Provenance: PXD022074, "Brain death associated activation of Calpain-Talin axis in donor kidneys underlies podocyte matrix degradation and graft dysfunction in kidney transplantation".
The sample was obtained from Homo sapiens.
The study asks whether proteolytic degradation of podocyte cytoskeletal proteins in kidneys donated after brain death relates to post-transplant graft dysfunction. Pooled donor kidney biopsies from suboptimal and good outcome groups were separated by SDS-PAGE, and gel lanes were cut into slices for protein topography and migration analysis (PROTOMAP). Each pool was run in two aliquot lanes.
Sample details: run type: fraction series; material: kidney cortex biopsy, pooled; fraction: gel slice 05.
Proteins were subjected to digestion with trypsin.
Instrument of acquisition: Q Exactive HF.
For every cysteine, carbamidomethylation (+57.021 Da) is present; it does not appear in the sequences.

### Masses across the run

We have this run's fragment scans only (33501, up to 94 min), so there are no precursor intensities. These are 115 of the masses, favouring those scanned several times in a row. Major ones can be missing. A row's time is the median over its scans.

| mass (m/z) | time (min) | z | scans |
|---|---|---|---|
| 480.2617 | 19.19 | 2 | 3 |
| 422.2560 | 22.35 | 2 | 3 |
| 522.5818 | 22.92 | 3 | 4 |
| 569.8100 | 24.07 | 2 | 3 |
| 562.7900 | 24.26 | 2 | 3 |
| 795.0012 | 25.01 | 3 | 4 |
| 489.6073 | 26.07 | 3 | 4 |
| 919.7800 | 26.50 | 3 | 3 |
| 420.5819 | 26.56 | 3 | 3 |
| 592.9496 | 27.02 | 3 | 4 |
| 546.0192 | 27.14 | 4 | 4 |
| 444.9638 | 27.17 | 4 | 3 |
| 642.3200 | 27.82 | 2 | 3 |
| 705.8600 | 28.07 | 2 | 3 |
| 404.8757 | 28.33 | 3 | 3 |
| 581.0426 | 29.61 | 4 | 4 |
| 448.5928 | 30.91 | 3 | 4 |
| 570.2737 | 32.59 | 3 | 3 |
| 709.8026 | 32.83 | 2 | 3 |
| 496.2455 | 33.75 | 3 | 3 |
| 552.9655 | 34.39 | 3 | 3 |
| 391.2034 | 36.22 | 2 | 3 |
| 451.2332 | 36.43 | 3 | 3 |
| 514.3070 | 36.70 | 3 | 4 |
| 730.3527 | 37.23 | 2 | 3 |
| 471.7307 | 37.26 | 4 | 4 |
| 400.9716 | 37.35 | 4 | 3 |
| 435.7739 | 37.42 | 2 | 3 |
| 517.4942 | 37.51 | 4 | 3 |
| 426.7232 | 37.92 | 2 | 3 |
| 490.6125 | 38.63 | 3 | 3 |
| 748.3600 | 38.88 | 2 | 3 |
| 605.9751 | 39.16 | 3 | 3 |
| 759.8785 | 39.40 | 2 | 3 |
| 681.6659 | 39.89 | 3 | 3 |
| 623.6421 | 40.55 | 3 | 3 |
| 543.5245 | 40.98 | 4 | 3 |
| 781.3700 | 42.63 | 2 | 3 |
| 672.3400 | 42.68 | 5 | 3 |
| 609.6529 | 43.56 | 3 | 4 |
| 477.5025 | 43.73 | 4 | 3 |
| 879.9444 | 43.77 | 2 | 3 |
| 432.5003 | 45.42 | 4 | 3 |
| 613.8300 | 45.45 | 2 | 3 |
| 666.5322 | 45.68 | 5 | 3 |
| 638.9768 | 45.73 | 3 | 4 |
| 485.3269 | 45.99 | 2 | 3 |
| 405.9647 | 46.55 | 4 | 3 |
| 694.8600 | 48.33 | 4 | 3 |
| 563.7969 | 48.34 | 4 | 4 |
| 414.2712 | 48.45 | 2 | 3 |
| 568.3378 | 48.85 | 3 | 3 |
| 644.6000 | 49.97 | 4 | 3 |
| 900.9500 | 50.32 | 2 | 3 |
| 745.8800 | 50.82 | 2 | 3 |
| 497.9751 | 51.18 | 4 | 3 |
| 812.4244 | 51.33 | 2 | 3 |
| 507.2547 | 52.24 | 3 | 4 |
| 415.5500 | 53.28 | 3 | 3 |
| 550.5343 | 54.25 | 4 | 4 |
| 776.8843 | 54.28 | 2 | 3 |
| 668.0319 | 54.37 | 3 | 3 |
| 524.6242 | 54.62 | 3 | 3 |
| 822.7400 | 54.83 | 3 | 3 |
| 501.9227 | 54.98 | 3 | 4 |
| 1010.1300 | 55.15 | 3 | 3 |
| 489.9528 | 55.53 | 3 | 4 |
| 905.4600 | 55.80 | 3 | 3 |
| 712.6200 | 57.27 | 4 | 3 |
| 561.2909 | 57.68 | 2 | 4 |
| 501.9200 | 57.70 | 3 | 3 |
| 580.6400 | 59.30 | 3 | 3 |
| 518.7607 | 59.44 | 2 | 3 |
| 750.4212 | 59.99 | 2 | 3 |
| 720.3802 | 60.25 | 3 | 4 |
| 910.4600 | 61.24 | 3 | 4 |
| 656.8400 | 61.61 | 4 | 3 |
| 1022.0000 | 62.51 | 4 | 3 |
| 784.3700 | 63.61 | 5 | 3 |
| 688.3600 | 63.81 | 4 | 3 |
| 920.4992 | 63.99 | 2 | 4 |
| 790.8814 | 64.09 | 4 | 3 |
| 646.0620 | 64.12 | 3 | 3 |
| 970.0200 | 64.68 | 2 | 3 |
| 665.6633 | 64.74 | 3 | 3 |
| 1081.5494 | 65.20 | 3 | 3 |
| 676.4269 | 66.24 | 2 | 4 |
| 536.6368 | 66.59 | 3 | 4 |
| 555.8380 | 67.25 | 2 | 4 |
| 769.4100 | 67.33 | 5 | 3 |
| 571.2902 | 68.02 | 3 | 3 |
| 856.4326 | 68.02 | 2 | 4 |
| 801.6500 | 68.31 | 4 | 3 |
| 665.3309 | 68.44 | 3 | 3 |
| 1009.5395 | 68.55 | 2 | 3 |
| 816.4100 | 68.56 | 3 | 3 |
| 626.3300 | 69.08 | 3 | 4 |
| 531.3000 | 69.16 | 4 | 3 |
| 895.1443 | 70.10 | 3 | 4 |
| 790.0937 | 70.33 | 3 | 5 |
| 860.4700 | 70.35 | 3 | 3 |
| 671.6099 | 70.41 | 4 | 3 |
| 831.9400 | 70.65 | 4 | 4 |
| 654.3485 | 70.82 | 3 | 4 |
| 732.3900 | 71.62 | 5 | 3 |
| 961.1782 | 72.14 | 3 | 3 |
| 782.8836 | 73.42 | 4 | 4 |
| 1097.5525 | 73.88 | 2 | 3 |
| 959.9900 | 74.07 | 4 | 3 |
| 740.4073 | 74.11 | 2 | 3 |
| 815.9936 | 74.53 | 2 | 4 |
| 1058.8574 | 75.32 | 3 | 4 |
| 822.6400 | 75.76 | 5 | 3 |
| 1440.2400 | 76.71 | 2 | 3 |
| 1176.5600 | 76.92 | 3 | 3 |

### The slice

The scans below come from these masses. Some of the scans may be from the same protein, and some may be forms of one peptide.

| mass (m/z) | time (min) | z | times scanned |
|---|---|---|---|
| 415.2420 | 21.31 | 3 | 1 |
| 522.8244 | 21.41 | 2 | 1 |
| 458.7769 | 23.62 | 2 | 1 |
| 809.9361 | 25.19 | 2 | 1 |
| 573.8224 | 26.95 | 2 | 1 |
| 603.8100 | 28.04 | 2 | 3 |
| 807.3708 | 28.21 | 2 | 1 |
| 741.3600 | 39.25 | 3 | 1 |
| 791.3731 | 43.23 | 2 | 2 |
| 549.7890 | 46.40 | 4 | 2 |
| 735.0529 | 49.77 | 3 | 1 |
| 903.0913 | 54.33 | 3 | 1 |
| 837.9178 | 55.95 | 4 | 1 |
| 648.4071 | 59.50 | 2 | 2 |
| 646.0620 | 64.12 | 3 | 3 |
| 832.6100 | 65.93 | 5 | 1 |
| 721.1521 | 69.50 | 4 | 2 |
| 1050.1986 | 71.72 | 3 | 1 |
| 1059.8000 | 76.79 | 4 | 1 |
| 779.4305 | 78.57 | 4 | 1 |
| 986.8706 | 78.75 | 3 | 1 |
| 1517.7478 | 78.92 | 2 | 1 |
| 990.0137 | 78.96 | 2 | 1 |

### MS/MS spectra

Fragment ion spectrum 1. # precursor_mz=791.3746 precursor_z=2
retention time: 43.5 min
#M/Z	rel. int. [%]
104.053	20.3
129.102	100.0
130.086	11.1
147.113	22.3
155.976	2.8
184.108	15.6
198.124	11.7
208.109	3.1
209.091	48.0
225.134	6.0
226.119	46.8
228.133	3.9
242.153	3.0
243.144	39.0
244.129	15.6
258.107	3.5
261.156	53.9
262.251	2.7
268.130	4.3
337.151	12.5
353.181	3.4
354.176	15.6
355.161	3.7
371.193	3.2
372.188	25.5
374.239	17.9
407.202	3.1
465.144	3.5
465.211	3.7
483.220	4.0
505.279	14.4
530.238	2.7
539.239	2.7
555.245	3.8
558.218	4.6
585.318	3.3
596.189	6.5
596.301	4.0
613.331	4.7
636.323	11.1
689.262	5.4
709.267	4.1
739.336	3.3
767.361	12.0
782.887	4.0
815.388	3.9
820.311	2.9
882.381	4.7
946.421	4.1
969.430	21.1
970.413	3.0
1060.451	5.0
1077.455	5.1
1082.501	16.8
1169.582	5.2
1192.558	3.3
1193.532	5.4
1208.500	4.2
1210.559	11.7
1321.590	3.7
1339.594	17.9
Top hit: NKEQLSDMMMINK (0.99)
Peaks accounted for: imm(M) (104.053), y1-H2O (129.102), y1-NH3 (130.086), y1 (147.113), b2-H2O (225.134), b2-NH3 (226.119), internal-IN (228.133), b2 (243.144), y2-NH3 (244.129), internal-EQ (258.107), y2 (261.156), internal-EQL-H2O (353.181), b3-H2O (354.176), b3-NH3 (355.161), internal-EQL (371.193), b3 (372.188), y3 (374.239), internal-SDMM (465.144), b8-NH3++ (465.211), b4-NH3 (483.220), y4 (505.279), b9-H2O++ (530.238), b9++ (539.239), b5-NH3 (596.301), b5 (613.331), y5 (636.323), y6 (767.361), b7 (815.388), y7 (882.381), b8 (946.421), y8 (969.430), b9-NH3 (1060.451), b9 (1077.455), y9 (1082.501), y10-H2O (1192.558), y10-NH3 (1193.532), b10 (1208.500), y10 (1210.559), b11 (1321.590), y11 (1339.594)

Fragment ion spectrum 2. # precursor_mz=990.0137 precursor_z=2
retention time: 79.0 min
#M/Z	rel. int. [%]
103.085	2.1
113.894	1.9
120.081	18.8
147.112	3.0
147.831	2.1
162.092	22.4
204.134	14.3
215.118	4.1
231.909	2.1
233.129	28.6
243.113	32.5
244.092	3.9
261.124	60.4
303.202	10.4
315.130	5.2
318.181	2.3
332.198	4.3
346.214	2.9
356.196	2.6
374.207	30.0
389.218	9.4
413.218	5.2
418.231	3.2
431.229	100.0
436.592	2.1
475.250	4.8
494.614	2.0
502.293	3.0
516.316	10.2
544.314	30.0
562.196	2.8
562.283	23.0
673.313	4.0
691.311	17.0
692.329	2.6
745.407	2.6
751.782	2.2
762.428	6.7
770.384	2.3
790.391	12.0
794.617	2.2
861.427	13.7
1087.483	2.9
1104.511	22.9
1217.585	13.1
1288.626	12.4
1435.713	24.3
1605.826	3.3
Top hit: [Acetyl]-FALGIFAINEAVESGDVGK (0.85) or none of these (0.15)
Peaks accounted for: imm(F) (120.081), y1 (147.112), a1 (162.092), y2 (204.134), a2 (233.129), b2-H2O (243.113), internal-NE (244.092), b2 (261.124), y3 (303.202), internal-NEA (315.130), internal-GIF (318.181), internal-IFA (332.198), a3 (346.214), b3-H2O (356.196), b3 (374.207), internal-GIFA (389.218), b4-H2O (413.218), y4 (418.231), b4 (431.229), y5 (475.250), a5 (516.316), b5 (544.314), y6 (562.283), y7-H2O (673.313), b7 (762.428), y8 (790.391), y9 (861.427), y11-NH3 (1087.483), y11 (1104.511), y12 (1217.585), y13 (1288.626), y14 (1435.713), y16 (1605.826)

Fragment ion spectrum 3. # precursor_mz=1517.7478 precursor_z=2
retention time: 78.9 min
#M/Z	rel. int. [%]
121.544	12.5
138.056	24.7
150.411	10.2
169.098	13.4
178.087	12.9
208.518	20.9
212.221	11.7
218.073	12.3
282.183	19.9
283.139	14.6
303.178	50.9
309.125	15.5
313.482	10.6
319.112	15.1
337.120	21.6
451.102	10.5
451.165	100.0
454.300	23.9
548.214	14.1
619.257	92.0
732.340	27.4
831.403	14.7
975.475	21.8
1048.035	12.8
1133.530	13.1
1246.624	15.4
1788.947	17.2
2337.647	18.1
Top hit: [Delta:H(2)C(2)]-YM[Oxidation]NPAIVAPDAFDIIDLSAGGQLTTDQR (0.40) or none of these (0.60)
Peaks accounted for: internal-PA (169.098), internal-NPA (283.139), y2 (303.178), a2 (309.125), b2-H2O (319.112), b2 (337.120), b3 (451.165), b4 (548.214), b5 (619.257), b6 (732.340), b7 (831.403), y9 (975.475), y11 (1133.530), y12 (1246.624)

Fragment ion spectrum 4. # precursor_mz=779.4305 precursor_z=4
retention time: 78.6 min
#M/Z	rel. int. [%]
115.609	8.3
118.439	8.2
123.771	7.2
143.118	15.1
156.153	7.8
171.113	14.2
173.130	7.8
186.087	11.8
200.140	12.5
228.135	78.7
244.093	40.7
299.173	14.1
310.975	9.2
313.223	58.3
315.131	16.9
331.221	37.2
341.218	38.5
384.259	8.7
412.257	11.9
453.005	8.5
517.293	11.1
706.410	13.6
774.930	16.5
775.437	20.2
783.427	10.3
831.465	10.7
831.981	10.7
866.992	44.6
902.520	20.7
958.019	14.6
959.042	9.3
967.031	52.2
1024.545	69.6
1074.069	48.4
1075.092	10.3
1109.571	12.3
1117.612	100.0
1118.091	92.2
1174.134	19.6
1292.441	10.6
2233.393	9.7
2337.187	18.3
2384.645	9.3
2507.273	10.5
Top hit: IGGILANELSVDEAALHAAVIAINEAIDRR (0.90)
Peaks accounted for: a2 (143.118), b2 (171.113), internal-AN (186.087), a3 (200.140), b3 (228.135), internal-NE (244.093), internal-LAN (299.173), a4 (313.223), internal-ANE (315.131), y2 (331.221), b4 (341.218), internal-ILAN (412.257), y13++ (706.410), y14++ (774.930), y14++ iso1 (775.437), y15++ (831.465), y16++ (866.992), y17++ (902.520), y18-H2O++ (958.019), y18++ (967.031), y19++ (1024.545), y20++ (1074.069), y21++ (1117.612), y22++ (1174.134)

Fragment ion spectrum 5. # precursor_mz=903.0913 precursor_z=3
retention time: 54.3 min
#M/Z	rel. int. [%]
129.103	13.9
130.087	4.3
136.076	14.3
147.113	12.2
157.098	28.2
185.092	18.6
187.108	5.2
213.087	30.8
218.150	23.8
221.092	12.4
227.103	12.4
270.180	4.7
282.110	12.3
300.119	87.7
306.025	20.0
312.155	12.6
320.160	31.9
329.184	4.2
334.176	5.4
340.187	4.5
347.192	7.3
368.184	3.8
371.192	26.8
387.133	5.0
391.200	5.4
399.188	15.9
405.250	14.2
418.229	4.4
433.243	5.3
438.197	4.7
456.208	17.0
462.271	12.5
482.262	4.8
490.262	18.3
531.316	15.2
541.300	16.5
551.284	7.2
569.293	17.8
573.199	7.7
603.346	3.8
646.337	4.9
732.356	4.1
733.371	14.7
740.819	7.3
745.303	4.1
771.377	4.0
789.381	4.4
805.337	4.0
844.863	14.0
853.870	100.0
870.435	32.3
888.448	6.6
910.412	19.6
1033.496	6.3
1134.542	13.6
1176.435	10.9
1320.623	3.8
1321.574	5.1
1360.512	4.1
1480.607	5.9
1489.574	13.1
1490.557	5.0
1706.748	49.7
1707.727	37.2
Top hit: SPDVGLYGVIPECGETYHSDLAEAK (0.99)
Peaks accounted for: y1-H2O (129.103), y1-NH3 (130.087), imm(Y) (136.076), y1 (147.113), a2 (157.098), b2 (185.092), internal-PD (213.087), y2 (218.150), internal-YG (221.092), internal-PE (227.103), internal-VGL (270.180), b3-H2O (282.110), b3 (300.119), internal-PDV (312.155), internal-YGV (320.160), y3-H2O (329.184), internal-GLY (334.176), internal-IPE (340.187), y3 (347.192), a4 (371.192), internal-PEC (387.133), internal-GLYG (391.200), b4 (399.188), y4 (418.229), internal-VGLY (433.243), b5-H2O (438.197), b5 (456.208), internal-PDVGL (482.262), y5 (531.316), a6 (541.300), b6-H2O (551.284), b6 (569.293), internal-PECGE (573.199), y6 (646.337), b7 (732.356), y7 (733.371), y13++ (740.819), b8 (789.381), y14++ (805.337), y15-H2O++ (844.863), y15++ (853.870), y8 (870.435), b9 (888.448), y16++ (910.412), y9 (1033.496), y10 (1134.542), y15 (1706.748)

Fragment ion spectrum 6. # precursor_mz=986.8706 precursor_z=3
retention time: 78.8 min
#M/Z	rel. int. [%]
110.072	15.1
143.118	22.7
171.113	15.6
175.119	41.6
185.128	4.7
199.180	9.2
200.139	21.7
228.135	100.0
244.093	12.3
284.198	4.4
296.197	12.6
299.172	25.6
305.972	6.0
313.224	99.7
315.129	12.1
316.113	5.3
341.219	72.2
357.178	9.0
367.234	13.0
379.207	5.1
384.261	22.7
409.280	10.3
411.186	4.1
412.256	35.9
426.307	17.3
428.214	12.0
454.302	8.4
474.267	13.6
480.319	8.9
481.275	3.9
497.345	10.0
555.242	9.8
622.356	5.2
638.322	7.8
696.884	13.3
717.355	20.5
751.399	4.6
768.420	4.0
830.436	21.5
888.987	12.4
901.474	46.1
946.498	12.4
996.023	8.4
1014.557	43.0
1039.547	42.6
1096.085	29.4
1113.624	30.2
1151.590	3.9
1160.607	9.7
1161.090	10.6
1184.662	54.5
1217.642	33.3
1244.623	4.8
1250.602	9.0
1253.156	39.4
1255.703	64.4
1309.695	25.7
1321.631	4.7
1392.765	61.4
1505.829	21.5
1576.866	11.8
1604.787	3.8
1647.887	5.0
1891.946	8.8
Against scan 4, the neutral mass is about 156.10 Da lighter. Shared peaks include scan 4's b2, b3 and b4. Shifted by that mass, divided by the ion's charge: scan 4's y2 to 175.119 (y1 here), y14++ to 696.884 (y13++ here), y18++ to 888.987 (y17++ here), y19++ to 946.498 (y18++ here), y20++ to 996.023 (y19++ here).
Top hit: IGGILANELSVDEAALHAAVIAINEAIDR (0.99)
Peaks accounted for: imm(H) (110.072), a2 (143.118), b2 (171.113), y1 (175.119), internal-LA (185.128), a3 (200.139), b3 (228.135), internal-NE (244.093), internal-GIL (284.198), internal-LAN (299.172), a4 (313.224), internal-ANE (315.129), internal-DEA (316.113), b4 (341.219), internal-NEL (357.178), internal-HAAV (379.207), internal-ILAN (412.256), a5 (426.307), internal-LANE (428.214), b5 (454.302), y4 (474.267), b7-NH3 (622.356), y13++ (696.884), y6 (717.355), b8-NH3 (751.399), b8 (768.420), y7 (830.436), y17++ (888.987), y8 (901.474), y18++ (946.498), y19++ (996.023), y9 (1014.557), y20++ (1039.547), y21++ (1096.085), y10 (1113.624), y22-H2O++ (1151.590), y22++ (1160.607), y11 (1184.662), y23++ (1217.642), y24-NH3++ (1244.623), y24++ (1253.156), y12 (1255.703), y25++ (1309.695), y13 (1392.765), y14 (1505.829), y15 (1576.866)

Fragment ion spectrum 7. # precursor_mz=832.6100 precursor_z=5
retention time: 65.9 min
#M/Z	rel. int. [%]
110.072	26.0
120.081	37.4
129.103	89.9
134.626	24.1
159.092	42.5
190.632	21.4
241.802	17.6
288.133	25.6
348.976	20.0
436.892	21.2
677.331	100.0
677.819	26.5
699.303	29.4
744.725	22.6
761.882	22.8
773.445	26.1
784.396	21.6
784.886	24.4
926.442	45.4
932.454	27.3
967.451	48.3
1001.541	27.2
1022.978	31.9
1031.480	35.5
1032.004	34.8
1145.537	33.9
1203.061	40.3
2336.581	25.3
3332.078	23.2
Top hit: LKAQAHAENNEFITWN[Deamidated]DIQACVDHVNLVVQEEHER with an M+1 precursor (0.30) or LKAQAHAENNEFITWNDIQACVDHVNLVVQEEHER with an M+2 precursor (0.20) or none of these (0.50)
Either deamidation, or the instrument picked a heavier isotope.
Peaks accounted for (first sequence): imm(H) (110.072), imm(F) (120.081), imm(W) (159.092), internal-TW (288.133), b12++ (677.331), y5 (699.303), b14++ (784.396), y7 (926.442), y16++ (967.451), y17-NH3++ (1022.978), y17++ (1031.480), y19++ (1145.537), y20++ (1203.061)

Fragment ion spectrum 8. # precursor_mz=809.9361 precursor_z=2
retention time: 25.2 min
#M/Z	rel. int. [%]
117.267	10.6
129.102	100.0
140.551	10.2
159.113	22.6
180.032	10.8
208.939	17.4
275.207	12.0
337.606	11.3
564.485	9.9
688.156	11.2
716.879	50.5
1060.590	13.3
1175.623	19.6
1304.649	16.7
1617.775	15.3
Top hit: SVKEDSNLTLQEKK (0.90)
Peaks accounted for: y1-H2O (129.102), a2 (159.113), y2 (275.207), y12++ (716.879), y9 (1060.590), y10 (1175.623), y11 (1304.649)

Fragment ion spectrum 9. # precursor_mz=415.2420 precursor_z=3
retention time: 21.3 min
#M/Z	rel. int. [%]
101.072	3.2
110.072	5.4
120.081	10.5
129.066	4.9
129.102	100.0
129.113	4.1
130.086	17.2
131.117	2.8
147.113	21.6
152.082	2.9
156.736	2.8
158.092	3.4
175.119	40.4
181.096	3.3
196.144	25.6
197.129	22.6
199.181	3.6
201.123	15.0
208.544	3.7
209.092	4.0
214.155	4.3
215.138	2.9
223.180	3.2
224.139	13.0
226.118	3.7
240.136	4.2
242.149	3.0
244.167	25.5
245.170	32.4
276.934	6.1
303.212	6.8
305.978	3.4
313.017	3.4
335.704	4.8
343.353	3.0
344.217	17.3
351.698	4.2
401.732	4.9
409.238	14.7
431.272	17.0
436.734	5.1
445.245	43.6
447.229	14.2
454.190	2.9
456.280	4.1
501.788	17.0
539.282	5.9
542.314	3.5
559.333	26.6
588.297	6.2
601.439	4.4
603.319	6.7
Top hit: QLLSDKQQKR (0.99)
Peaks accounted for: a1 (101.072), imm(R) (129.113), y1-NH3 (158.092), y1 (175.119), a2 (214.155), b2-H2O (224.139), b2 (242.149), y2 (303.212), y5-NH3++ (335.704), y5++ (344.217), y6++ (401.732), precursor-H2O+++ (409.238), y3 (431.272), y7-NH3++ (436.734), y7++ (445.245), y8++ (501.788), b5-H2O (539.282), y4-NH3 (542.314), y4 (559.333)

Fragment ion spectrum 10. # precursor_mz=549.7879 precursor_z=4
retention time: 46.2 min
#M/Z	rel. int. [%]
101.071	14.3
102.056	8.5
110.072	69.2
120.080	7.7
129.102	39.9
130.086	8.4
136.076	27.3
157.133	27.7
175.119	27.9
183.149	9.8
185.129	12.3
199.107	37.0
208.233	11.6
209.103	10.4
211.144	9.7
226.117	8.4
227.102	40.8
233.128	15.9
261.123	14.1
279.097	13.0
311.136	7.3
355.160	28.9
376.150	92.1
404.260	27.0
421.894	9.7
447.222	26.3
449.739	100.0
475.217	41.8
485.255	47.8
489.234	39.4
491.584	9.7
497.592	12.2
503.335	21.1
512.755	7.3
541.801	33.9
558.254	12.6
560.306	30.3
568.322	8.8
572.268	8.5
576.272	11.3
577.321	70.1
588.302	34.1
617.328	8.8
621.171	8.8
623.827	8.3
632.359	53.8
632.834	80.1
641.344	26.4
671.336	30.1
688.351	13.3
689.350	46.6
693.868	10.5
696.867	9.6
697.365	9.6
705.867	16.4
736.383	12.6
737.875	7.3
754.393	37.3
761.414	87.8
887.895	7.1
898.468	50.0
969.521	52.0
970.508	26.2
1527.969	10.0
Top hit: LPYDVTPEQALAHEEVKTR (0.98)
Peaks accounted for: imm(Q) (101.071), imm(E) (102.056), imm(H) (110.072), imm(Y) (136.076), internal-AL-CO (157.133), y1 (175.119), a2 (183.149), internal-AL (185.129), internal-TP (199.107), internal-AH (209.103), b2 (211.144), internal-PE (227.102), internal-PY-CO (233.128), internal-PY (261.123), internal-YD (279.097), internal-PEQ (355.160), internal-PYD (376.150), y3 (404.260), y7++ (449.739), internal-PYDV (475.217), y8++ (485.255), b4 (489.234), y4 (503.335), y9++ (541.801), a5 (560.306), y10-H2O++ (568.322), y10++ (577.321), b5 (588.302), y11-NH3++ (632.834), y11++ (641.344), b6-H2O (671.336), b6 (689.350), y12-H2O++ (696.867), y12-NH3++ (697.365), y12++ (705.867), y13++ (754.393), y6 (761.414), y7 (898.468), y8 (969.521)

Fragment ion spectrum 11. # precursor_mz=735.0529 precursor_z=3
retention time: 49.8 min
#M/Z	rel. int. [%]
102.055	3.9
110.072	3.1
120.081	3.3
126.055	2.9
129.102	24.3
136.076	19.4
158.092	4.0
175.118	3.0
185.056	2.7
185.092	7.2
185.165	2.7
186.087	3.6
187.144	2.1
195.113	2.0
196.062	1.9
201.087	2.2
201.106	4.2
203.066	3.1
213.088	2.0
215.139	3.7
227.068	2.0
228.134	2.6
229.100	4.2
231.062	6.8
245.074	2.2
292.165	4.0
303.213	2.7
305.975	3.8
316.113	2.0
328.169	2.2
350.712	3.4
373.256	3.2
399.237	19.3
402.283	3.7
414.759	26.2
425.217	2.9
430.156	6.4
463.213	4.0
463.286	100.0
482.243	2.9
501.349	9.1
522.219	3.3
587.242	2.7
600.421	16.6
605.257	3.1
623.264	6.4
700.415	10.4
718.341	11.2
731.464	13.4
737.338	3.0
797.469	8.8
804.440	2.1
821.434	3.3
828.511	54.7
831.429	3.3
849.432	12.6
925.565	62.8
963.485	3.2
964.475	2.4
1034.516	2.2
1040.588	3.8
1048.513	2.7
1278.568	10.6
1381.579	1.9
Top hit: DDYKTLINAEDPPMVVVRK (0.99)
Peaks accounted for: imm(E) (102.055), y1-H2O (129.102), imm(Y) (136.076), internal-NA-CO (158.092), internal-DP-CO (185.092), internal-NA (186.087), internal-TL-CO (187.144), internal-PP (195.113), internal-AE (201.087), internal-PM-CO (201.106), a2 (203.066), internal-DP (213.088), internal-TL (215.139), internal-ED-H2O (227.068), internal-IN (228.134), internal-PM (229.100), b2 (231.062), internal-ED (245.074), internal-YK (292.165), y2 (303.213), internal-AED (316.113), internal-PMV (328.169), y3 (402.283), y7++ (414.759), b7++ (425.217), internal-NAED (430.156), y8++ (463.286), b8++ (482.243), y4 (501.349), b4 (522.219), y5 (600.421), b5-H2O (605.257), b5 (623.264), b6-H2O (718.341), y6 (731.464), a7 (821.434), y7 (828.511), b7-H2O (831.429), b7 (849.432), y8 (925.565), b8 (963.485), b9 (1034.516), y9 (1040.588), b11 (1278.568)

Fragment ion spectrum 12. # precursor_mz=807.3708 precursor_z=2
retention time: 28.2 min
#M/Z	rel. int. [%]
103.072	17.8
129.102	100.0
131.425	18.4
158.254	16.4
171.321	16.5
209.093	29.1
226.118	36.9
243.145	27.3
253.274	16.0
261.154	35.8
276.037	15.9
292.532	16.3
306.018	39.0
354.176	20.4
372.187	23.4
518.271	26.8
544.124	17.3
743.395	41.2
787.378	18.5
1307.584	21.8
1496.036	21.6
Top hit: NKEQLSDM[Oxidation]M[Oxidation]MINK (0.45) or NKEQLSDM[Oxidation]MM[Oxidation]INK (0.25) or NKEQLSDMM[Oxidation]M[Oxidation]INK (0.20)
Too few site-determining ions to place the modification firmly.
Peaks accounted for (first sequence): y1-H2O (129.102), b2-NH3 (226.118), b2 (243.145), y2 (261.154), b3-H2O (354.176), b3 (372.187)

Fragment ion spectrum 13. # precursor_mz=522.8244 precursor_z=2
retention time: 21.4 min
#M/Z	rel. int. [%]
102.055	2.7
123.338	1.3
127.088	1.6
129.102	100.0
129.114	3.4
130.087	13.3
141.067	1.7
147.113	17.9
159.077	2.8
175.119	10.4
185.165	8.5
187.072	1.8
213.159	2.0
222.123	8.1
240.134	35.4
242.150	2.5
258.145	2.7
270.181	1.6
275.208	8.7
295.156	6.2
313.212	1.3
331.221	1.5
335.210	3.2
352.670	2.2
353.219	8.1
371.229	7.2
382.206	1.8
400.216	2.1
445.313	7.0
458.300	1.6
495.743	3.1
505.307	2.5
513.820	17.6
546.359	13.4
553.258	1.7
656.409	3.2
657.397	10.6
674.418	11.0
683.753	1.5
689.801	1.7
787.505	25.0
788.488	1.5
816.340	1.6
Top hit: EKIQTGLKK (0.99)
Peaks accounted for: a1 (102.055), y1-H2O (129.102), y1-NH3 (130.087), internal-TG-H2O (141.067), y1 (147.113), internal-TG (159.077), b2-H2O (240.134), internal-IQ (242.150), b2 (258.145), y2 (275.208), b3-H2O (353.219), b3 (371.229), internal-IQTG (400.216), y4 (445.313), y8++ (458.300), precursor-H2O++ (513.820), y5 (546.359), y6-H2O (656.409), y6-NH3 (657.397), y6 (674.418), y7 (787.505)

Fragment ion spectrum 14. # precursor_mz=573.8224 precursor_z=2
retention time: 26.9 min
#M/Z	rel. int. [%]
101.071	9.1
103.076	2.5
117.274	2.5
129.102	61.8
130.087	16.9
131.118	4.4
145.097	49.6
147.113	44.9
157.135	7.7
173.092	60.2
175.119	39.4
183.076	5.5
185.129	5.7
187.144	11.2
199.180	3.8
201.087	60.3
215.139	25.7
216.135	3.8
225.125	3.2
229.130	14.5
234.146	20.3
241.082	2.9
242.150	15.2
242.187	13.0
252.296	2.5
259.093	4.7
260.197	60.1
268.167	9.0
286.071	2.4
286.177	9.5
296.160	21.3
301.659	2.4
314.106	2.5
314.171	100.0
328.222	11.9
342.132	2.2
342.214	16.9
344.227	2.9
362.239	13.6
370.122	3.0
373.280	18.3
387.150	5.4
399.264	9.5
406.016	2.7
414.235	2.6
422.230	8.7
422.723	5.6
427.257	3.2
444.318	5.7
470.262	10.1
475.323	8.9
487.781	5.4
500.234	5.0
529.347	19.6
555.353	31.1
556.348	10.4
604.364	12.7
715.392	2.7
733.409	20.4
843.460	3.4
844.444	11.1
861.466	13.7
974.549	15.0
Top hit: TALQEEIKSK (0.99)
Peaks accounted for: imm(Q) (101.071), y1-H2O (129.102), y1-NH3 (130.087), a2 (145.097), y1 (147.113), b2 (173.092), y2-H2O (216.135), y2 (234.146), b3-H2O (268.167), b3 (286.177), y3-H2O (344.227), y3 (362.239), internal-QEE (387.150), b4 (414.235), y7-H2O++ (422.230), y7-NH3++ (422.723), y4 (475.323), y8++ (487.781), internal-LQEE (500.234), y5 (604.364), y6-H2O (715.392), y6 (733.409), y7-H2O (843.460), y7-NH3 (844.444), y7 (861.466), y8 (974.549)

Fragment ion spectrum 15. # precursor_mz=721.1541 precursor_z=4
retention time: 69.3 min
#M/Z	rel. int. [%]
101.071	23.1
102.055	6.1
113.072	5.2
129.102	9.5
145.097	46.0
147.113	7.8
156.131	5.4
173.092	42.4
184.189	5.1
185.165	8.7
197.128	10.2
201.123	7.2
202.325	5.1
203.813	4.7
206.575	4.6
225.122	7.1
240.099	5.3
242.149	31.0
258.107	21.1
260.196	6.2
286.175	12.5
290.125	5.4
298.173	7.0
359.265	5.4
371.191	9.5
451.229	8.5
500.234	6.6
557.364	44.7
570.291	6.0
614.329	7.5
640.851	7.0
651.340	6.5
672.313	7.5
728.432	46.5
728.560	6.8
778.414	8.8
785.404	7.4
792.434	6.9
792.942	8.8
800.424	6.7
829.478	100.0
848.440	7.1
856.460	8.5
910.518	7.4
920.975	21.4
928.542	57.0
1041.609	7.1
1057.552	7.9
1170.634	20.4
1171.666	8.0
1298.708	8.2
Relative to scan 14, the neutral mass is about 1734.96 Da heavier. The peaks in common include scan 14's b2, b3 and y1.
Top hit: TALQEEIKSKVDQIQEIVTGNPTVIK (0.99)
Peaks accounted for: imm(Q) (101.071), imm(E) (102.055), y1-H2O (129.102), a2 (145.097), y1 (147.113), b2 (173.092), internal-VT (201.123), internal-QE-H2O (240.099), internal-LQ (242.149), internal-QE (258.107), y2 (260.196), b3 (286.175), internal-PTV (298.173), y3 (359.265), internal-LQE (371.191), internal-LQEE (500.234), y5 (557.364), b16+++ (614.329), y12-H2O++ (640.851), b6 (672.313), y7 (728.432), b7 (785.404), b14++ (792.434), b14++ iso1 (792.942), y8 (829.478), b15++ (856.460), y9-H2O (910.518), b16++ (920.975), y9 (928.542), y12 (1298.708)

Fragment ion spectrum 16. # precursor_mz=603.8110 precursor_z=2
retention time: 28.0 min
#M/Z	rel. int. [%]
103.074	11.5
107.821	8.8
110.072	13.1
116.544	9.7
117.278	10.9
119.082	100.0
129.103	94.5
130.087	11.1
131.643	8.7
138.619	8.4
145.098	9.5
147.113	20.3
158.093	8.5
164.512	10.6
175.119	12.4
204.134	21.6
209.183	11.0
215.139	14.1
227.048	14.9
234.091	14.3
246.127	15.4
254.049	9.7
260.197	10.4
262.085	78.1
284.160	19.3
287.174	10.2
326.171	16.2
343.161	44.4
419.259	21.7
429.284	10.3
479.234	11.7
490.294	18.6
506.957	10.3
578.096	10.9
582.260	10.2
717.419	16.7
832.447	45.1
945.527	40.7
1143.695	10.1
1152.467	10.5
Top hit: TCLDNLASKGK (0.99)
Peaks accounted for: y1-H2O (129.103), y1-NH3 (130.087), y1 (147.113), y2 (204.134), a2 (234.091), b2 (262.085), internal-LDN (343.161), y4 (419.259), y5 (490.294), y7 (717.419), y8 (832.447), y9 (945.527)

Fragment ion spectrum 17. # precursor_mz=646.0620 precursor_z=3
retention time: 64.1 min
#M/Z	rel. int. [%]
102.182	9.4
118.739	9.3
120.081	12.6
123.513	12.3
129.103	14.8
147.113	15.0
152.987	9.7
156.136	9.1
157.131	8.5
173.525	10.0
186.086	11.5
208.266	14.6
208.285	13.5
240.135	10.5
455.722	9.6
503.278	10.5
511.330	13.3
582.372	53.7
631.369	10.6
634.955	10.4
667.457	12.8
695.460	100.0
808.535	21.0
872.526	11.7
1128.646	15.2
Top hit: RLAAVALINAAIQKGVAEK (0.90)
Peaks accounted for: y1-H2O (129.103), y1 (147.113), internal-NA (186.086), y5 (503.278), b5 (511.330), b6 (582.372), y6 (631.369), a7 (667.457), b7 (695.460), b8 (808.535), y8 (872.526), y11 (1128.646)

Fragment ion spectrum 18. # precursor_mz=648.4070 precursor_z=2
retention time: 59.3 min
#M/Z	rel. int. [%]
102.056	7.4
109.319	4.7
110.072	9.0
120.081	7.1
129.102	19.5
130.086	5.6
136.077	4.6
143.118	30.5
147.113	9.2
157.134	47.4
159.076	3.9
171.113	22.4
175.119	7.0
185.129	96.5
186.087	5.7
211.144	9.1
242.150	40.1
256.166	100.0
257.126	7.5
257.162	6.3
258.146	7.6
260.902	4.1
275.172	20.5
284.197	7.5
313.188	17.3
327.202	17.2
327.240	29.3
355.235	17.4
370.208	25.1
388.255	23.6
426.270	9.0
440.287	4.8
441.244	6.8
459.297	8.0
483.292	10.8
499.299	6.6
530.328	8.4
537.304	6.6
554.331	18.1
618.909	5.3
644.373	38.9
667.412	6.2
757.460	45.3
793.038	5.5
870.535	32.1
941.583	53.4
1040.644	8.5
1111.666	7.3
Top hit: LAAVALINAAIQK (0.99)
Peaks accounted for: y1-H2O (129.102), y1-NH3 (130.086), internal-AV-CO (143.118), y1 (147.113), a2 (157.134), internal-AV (171.113), b2 (185.129), internal-NA (186.087), internal-IQ (242.150), b3 (256.166), internal-NAA (257.126), y2-H2O (257.162), y2-NH3 (258.146), y2 (275.172), internal-VAL (284.197), internal-AIQ (313.188), a4 (327.240), b4 (355.235), internal-INAA (370.208), y3 (388.255), b5 (426.270), y4 (459.297), y5 (530.328), y6 (644.373), y7 (757.460), y8 (870.535), y9 (941.583), y10 (1040.644), y11 (1111.666)

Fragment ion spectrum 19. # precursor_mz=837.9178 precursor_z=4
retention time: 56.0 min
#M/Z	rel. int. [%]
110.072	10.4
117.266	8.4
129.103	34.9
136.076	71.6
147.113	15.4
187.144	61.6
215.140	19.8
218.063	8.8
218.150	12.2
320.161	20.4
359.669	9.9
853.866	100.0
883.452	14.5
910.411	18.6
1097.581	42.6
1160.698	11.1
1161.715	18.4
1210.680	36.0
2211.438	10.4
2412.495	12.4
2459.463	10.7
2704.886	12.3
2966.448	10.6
Against scan 5, the neutral mass is about 641.39 Da heavier. The peaks in common include that scan's y1, y2, y15++ and y16++. Shifted by that mass: scan 5's b6 to 1210.680 (b12 here).
Top hit: TLSALRSPDVGLYGVIPECGETYHSDLAEAK (0.60) or none of these (0.40)
Peaks accounted for: imm(H) (110.072), y1-H2O (129.103), imm(Y) (136.076), y1 (147.113), a2 (187.144), b2 (215.140), y2 (218.150), internal-YGV (320.161), y15++ (853.866), y16++ (910.411), b12 (1210.680)

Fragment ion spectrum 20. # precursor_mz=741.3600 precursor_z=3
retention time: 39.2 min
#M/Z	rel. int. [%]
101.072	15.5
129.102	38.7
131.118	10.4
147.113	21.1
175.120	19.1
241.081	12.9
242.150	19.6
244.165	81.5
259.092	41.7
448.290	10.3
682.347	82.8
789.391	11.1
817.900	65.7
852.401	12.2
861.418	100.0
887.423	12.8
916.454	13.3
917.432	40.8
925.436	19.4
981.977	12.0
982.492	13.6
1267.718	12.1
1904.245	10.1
Top hit: EELQSGVDAANSAAQQYQRR with an M+1 precursor (0.90)
Peaks accounted for: imm(Q) (101.072), y1 (175.120), b2-H2O (241.081), internal-LQ (242.150), b2 (259.092), y12++ (682.347), y14++ (789.391), y15++ (817.900), y16-H2O++ (852.401), y16++ (861.418), y17-H2O++ (916.454), y17++ (925.436), y18++ (981.977)

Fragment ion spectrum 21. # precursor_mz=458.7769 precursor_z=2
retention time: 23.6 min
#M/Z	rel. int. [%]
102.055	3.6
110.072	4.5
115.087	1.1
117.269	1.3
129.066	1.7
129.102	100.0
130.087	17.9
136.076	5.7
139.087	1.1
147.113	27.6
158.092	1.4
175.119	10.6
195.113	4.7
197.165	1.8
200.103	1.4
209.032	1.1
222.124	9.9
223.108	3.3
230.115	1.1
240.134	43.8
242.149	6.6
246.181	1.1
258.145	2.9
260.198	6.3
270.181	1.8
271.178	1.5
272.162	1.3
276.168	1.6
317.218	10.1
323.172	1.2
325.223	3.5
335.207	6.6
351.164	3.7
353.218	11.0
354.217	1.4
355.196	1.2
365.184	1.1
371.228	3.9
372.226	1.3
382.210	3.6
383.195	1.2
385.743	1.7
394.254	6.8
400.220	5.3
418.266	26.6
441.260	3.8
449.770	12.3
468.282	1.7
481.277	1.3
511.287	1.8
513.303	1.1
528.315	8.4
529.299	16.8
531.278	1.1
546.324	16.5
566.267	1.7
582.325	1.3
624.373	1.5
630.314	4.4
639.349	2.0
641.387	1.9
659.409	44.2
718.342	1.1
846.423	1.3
Relative to scan 13, the neutral mass is about 128.09 Da lighter. Shared peaks include scan 13's b2, b3 and y1. Shifted by that mass, divided by the ion's charge: scan 13's y4 to 317.218 (y3 here), y5 to 418.266 (y4 here), y6 to 546.324 (y5 here), y7 to 659.409 (y6 here), y8++ to 394.254 (y7++ here).
Top hit: EKIQTGLK (0.99)
Peaks accounted for: a1 (102.055), y1-H2O (129.102), y1-NH3 (130.087), y1 (147.113), internal-QT (230.115), b2-H2O (240.134), internal-IQ (242.149), b2 (258.145), y2 (260.198), internal-TGL (272.162), y3 (317.218), b3-H2O (353.218), b3 (371.228), y7-NH3++ (385.743), y7++ (394.254), internal-IQTG (400.220), y4 (418.266), precursor-H2O++ (449.770), b4-H2O (481.277), y5-H2O (528.315), y5-NH3 (529.299), y5 (546.324), b5-H2O (582.325), b6-H2O (639.349), y6 (659.409)

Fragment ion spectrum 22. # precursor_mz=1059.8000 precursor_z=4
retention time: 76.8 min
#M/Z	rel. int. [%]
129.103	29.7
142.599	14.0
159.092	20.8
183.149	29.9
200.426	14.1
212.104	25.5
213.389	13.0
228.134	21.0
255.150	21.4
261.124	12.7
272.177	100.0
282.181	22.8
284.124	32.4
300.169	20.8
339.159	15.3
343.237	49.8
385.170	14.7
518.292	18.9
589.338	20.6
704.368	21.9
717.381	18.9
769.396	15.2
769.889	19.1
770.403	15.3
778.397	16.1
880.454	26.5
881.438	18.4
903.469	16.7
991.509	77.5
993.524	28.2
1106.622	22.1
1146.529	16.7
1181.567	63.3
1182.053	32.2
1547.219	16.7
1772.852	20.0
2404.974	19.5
Top hit: IPADTFAALKNPNAMLVNLEEPLASTYQDILYQAKQDK with an M+2 precursor (0.65) or IPADTFAALKNPNAMLVN[Deamidated]LEEPLASTYQDILYQAKQDK with an M+1 precursor (0.20) or none of these (0.15)
Either deamidation, or the instrument picked a heavier isotope.
Peaks accounted for (first sequence): y1-H2O (129.103), a2 (183.149), b3 (282.181), internal-PAD (284.124), internal-PADT (385.170), y4 (518.292), y5 (589.338), y18+++ (704.368), y6 (717.381), b8-H2O (769.396), b15-NH3++ (769.889), b8-H2O iso1 (770.403), b15++ (778.397), y7 (880.454), y17++ (991.509), y8 (993.524), y9 (1106.622)

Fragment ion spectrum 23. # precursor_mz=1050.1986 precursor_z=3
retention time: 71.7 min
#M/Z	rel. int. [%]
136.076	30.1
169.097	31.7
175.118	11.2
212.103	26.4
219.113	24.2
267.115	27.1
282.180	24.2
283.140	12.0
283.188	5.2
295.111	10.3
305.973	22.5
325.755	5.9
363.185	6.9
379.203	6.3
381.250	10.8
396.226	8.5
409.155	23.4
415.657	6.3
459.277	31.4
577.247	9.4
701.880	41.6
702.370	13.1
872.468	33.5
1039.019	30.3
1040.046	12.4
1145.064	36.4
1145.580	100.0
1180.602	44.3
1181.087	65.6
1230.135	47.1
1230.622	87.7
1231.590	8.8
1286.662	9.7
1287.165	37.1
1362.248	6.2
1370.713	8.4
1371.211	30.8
Top hit: YMNPAIVAPDAFDIIDLSAGGQLTTDQRR (0.90)
Peaks accounted for: imm(Y) (136.076), internal-PA (169.097), y1 (175.118), internal-NP (212.103), internal-AF (219.113), a2 (267.115), internal-PAI (282.180), internal-NPA (283.140), b2 (295.111), internal-PAIV (381.250), internal-NPAI (396.226), b3 (409.155), y3 (459.277), b5 (577.247), y13++ (701.880), y16++ (872.468), y19++ (1039.019), y21++ (1145.064), y22++ (1180.602), y23++ (1230.135), y24++ (1286.662), y26++ (1370.713)

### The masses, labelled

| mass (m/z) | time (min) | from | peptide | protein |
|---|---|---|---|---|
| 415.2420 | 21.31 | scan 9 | QLLSDKQQKR | IQGAP1 |
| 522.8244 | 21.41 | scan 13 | EKIQTGLKK | IQGAP1 |
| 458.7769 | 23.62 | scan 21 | EKIQTGLK | IQGAP1 |
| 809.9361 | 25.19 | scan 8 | SVKEDSNLTLQEKK | IQGAP1 |
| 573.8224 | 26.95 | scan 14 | TALQEEIKSK | IQGAP1 (or a close relative) |
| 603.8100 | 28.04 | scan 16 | TCLDNLASKGK | IQGAP1 |
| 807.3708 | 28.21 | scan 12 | NKEQLSDM[Oxidation]M[Oxidation]MINK (site uncertain) | IQGAP1 |
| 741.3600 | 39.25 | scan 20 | EELQSGVDAANSAAQQYQRR with an M+1 precursor | IQGAP1 |
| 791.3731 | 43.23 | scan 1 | NKEQLSDMMMINK | IQGAP1 |
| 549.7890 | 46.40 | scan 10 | LPYDVTPEQALAHEEVKTR | IQGAP1 |
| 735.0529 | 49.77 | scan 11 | DDYKTLINAEDPPMVVVRK | IQGAP1 |
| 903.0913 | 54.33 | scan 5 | SPDVGLYGVIPECGETYHSDLAEAK | IQGAP1 |
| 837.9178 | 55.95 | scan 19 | TLSALRSPDVGLYGVIPECGETYHSDLAEAK (uncertain) | IQGAP1, if the peptide is right |
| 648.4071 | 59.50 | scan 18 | LAAVALINAAIQK | IQGAP1 |
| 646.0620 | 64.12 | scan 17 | RLAAVALINAAIQKGVAEK | IQGAP1 |
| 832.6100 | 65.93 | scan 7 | LKAQAHAENNEFITWN[Deamidated]DIQACVDHVNLVVQEEHER with an M+1 precursor (only a guess) | IQGAP1, if the peptide is right |
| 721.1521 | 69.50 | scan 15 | TALQEEIKSKVDQIQEIVTGNPTVIK | IQGAP1 |
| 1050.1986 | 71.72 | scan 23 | YMNPAIVAPDAFDIIDLSAGGQLTTDQRR | IQGAP1 |
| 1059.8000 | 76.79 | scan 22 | IPADTFAALKNPNAMLVNLEEPLASTYQDILYQAKQDK with an M+2 precursor (uncertain) | IQGAP1 |
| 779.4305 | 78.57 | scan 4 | IGGILANELSVDEAALHAAVIAINEAIDRR | IQGAP1 |
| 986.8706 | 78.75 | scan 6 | IGGILANELSVDEAALHAAVIAINEAIDR | IQGAP1 |
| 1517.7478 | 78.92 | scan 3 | [Delta:H(2)C(2)]-YM[Oxidation]NPAIVAPDAFDIIDLSAGGQLTTDQR (only a guess) | IQGAP1, if the peptide is right |
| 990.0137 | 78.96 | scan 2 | [Acetyl]-FALGIFAINEAVESGDVGK | IQGAP1 |

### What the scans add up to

- Scans 1, 2, 4, 5, 6, 8, 9, 10, 11, 12, 13, 14, 15, 16, 17, 18, 20, 21, 22 and 23: 19 peptides of Ras GTPase-activating-like protein IQGAP1 (IQGAP1, P46940). These scans cover residues 202-269, 349-358, 369-406, 623-641, 648-672, 853-871, 941-953, 1028-1053, 1112-1130, 1195-1223, 1443-1465 and 1533-1543 of its 1657 residues. 1 of the peptides could also come from a close relative. Scans 3, 7 and 19 may belong here too.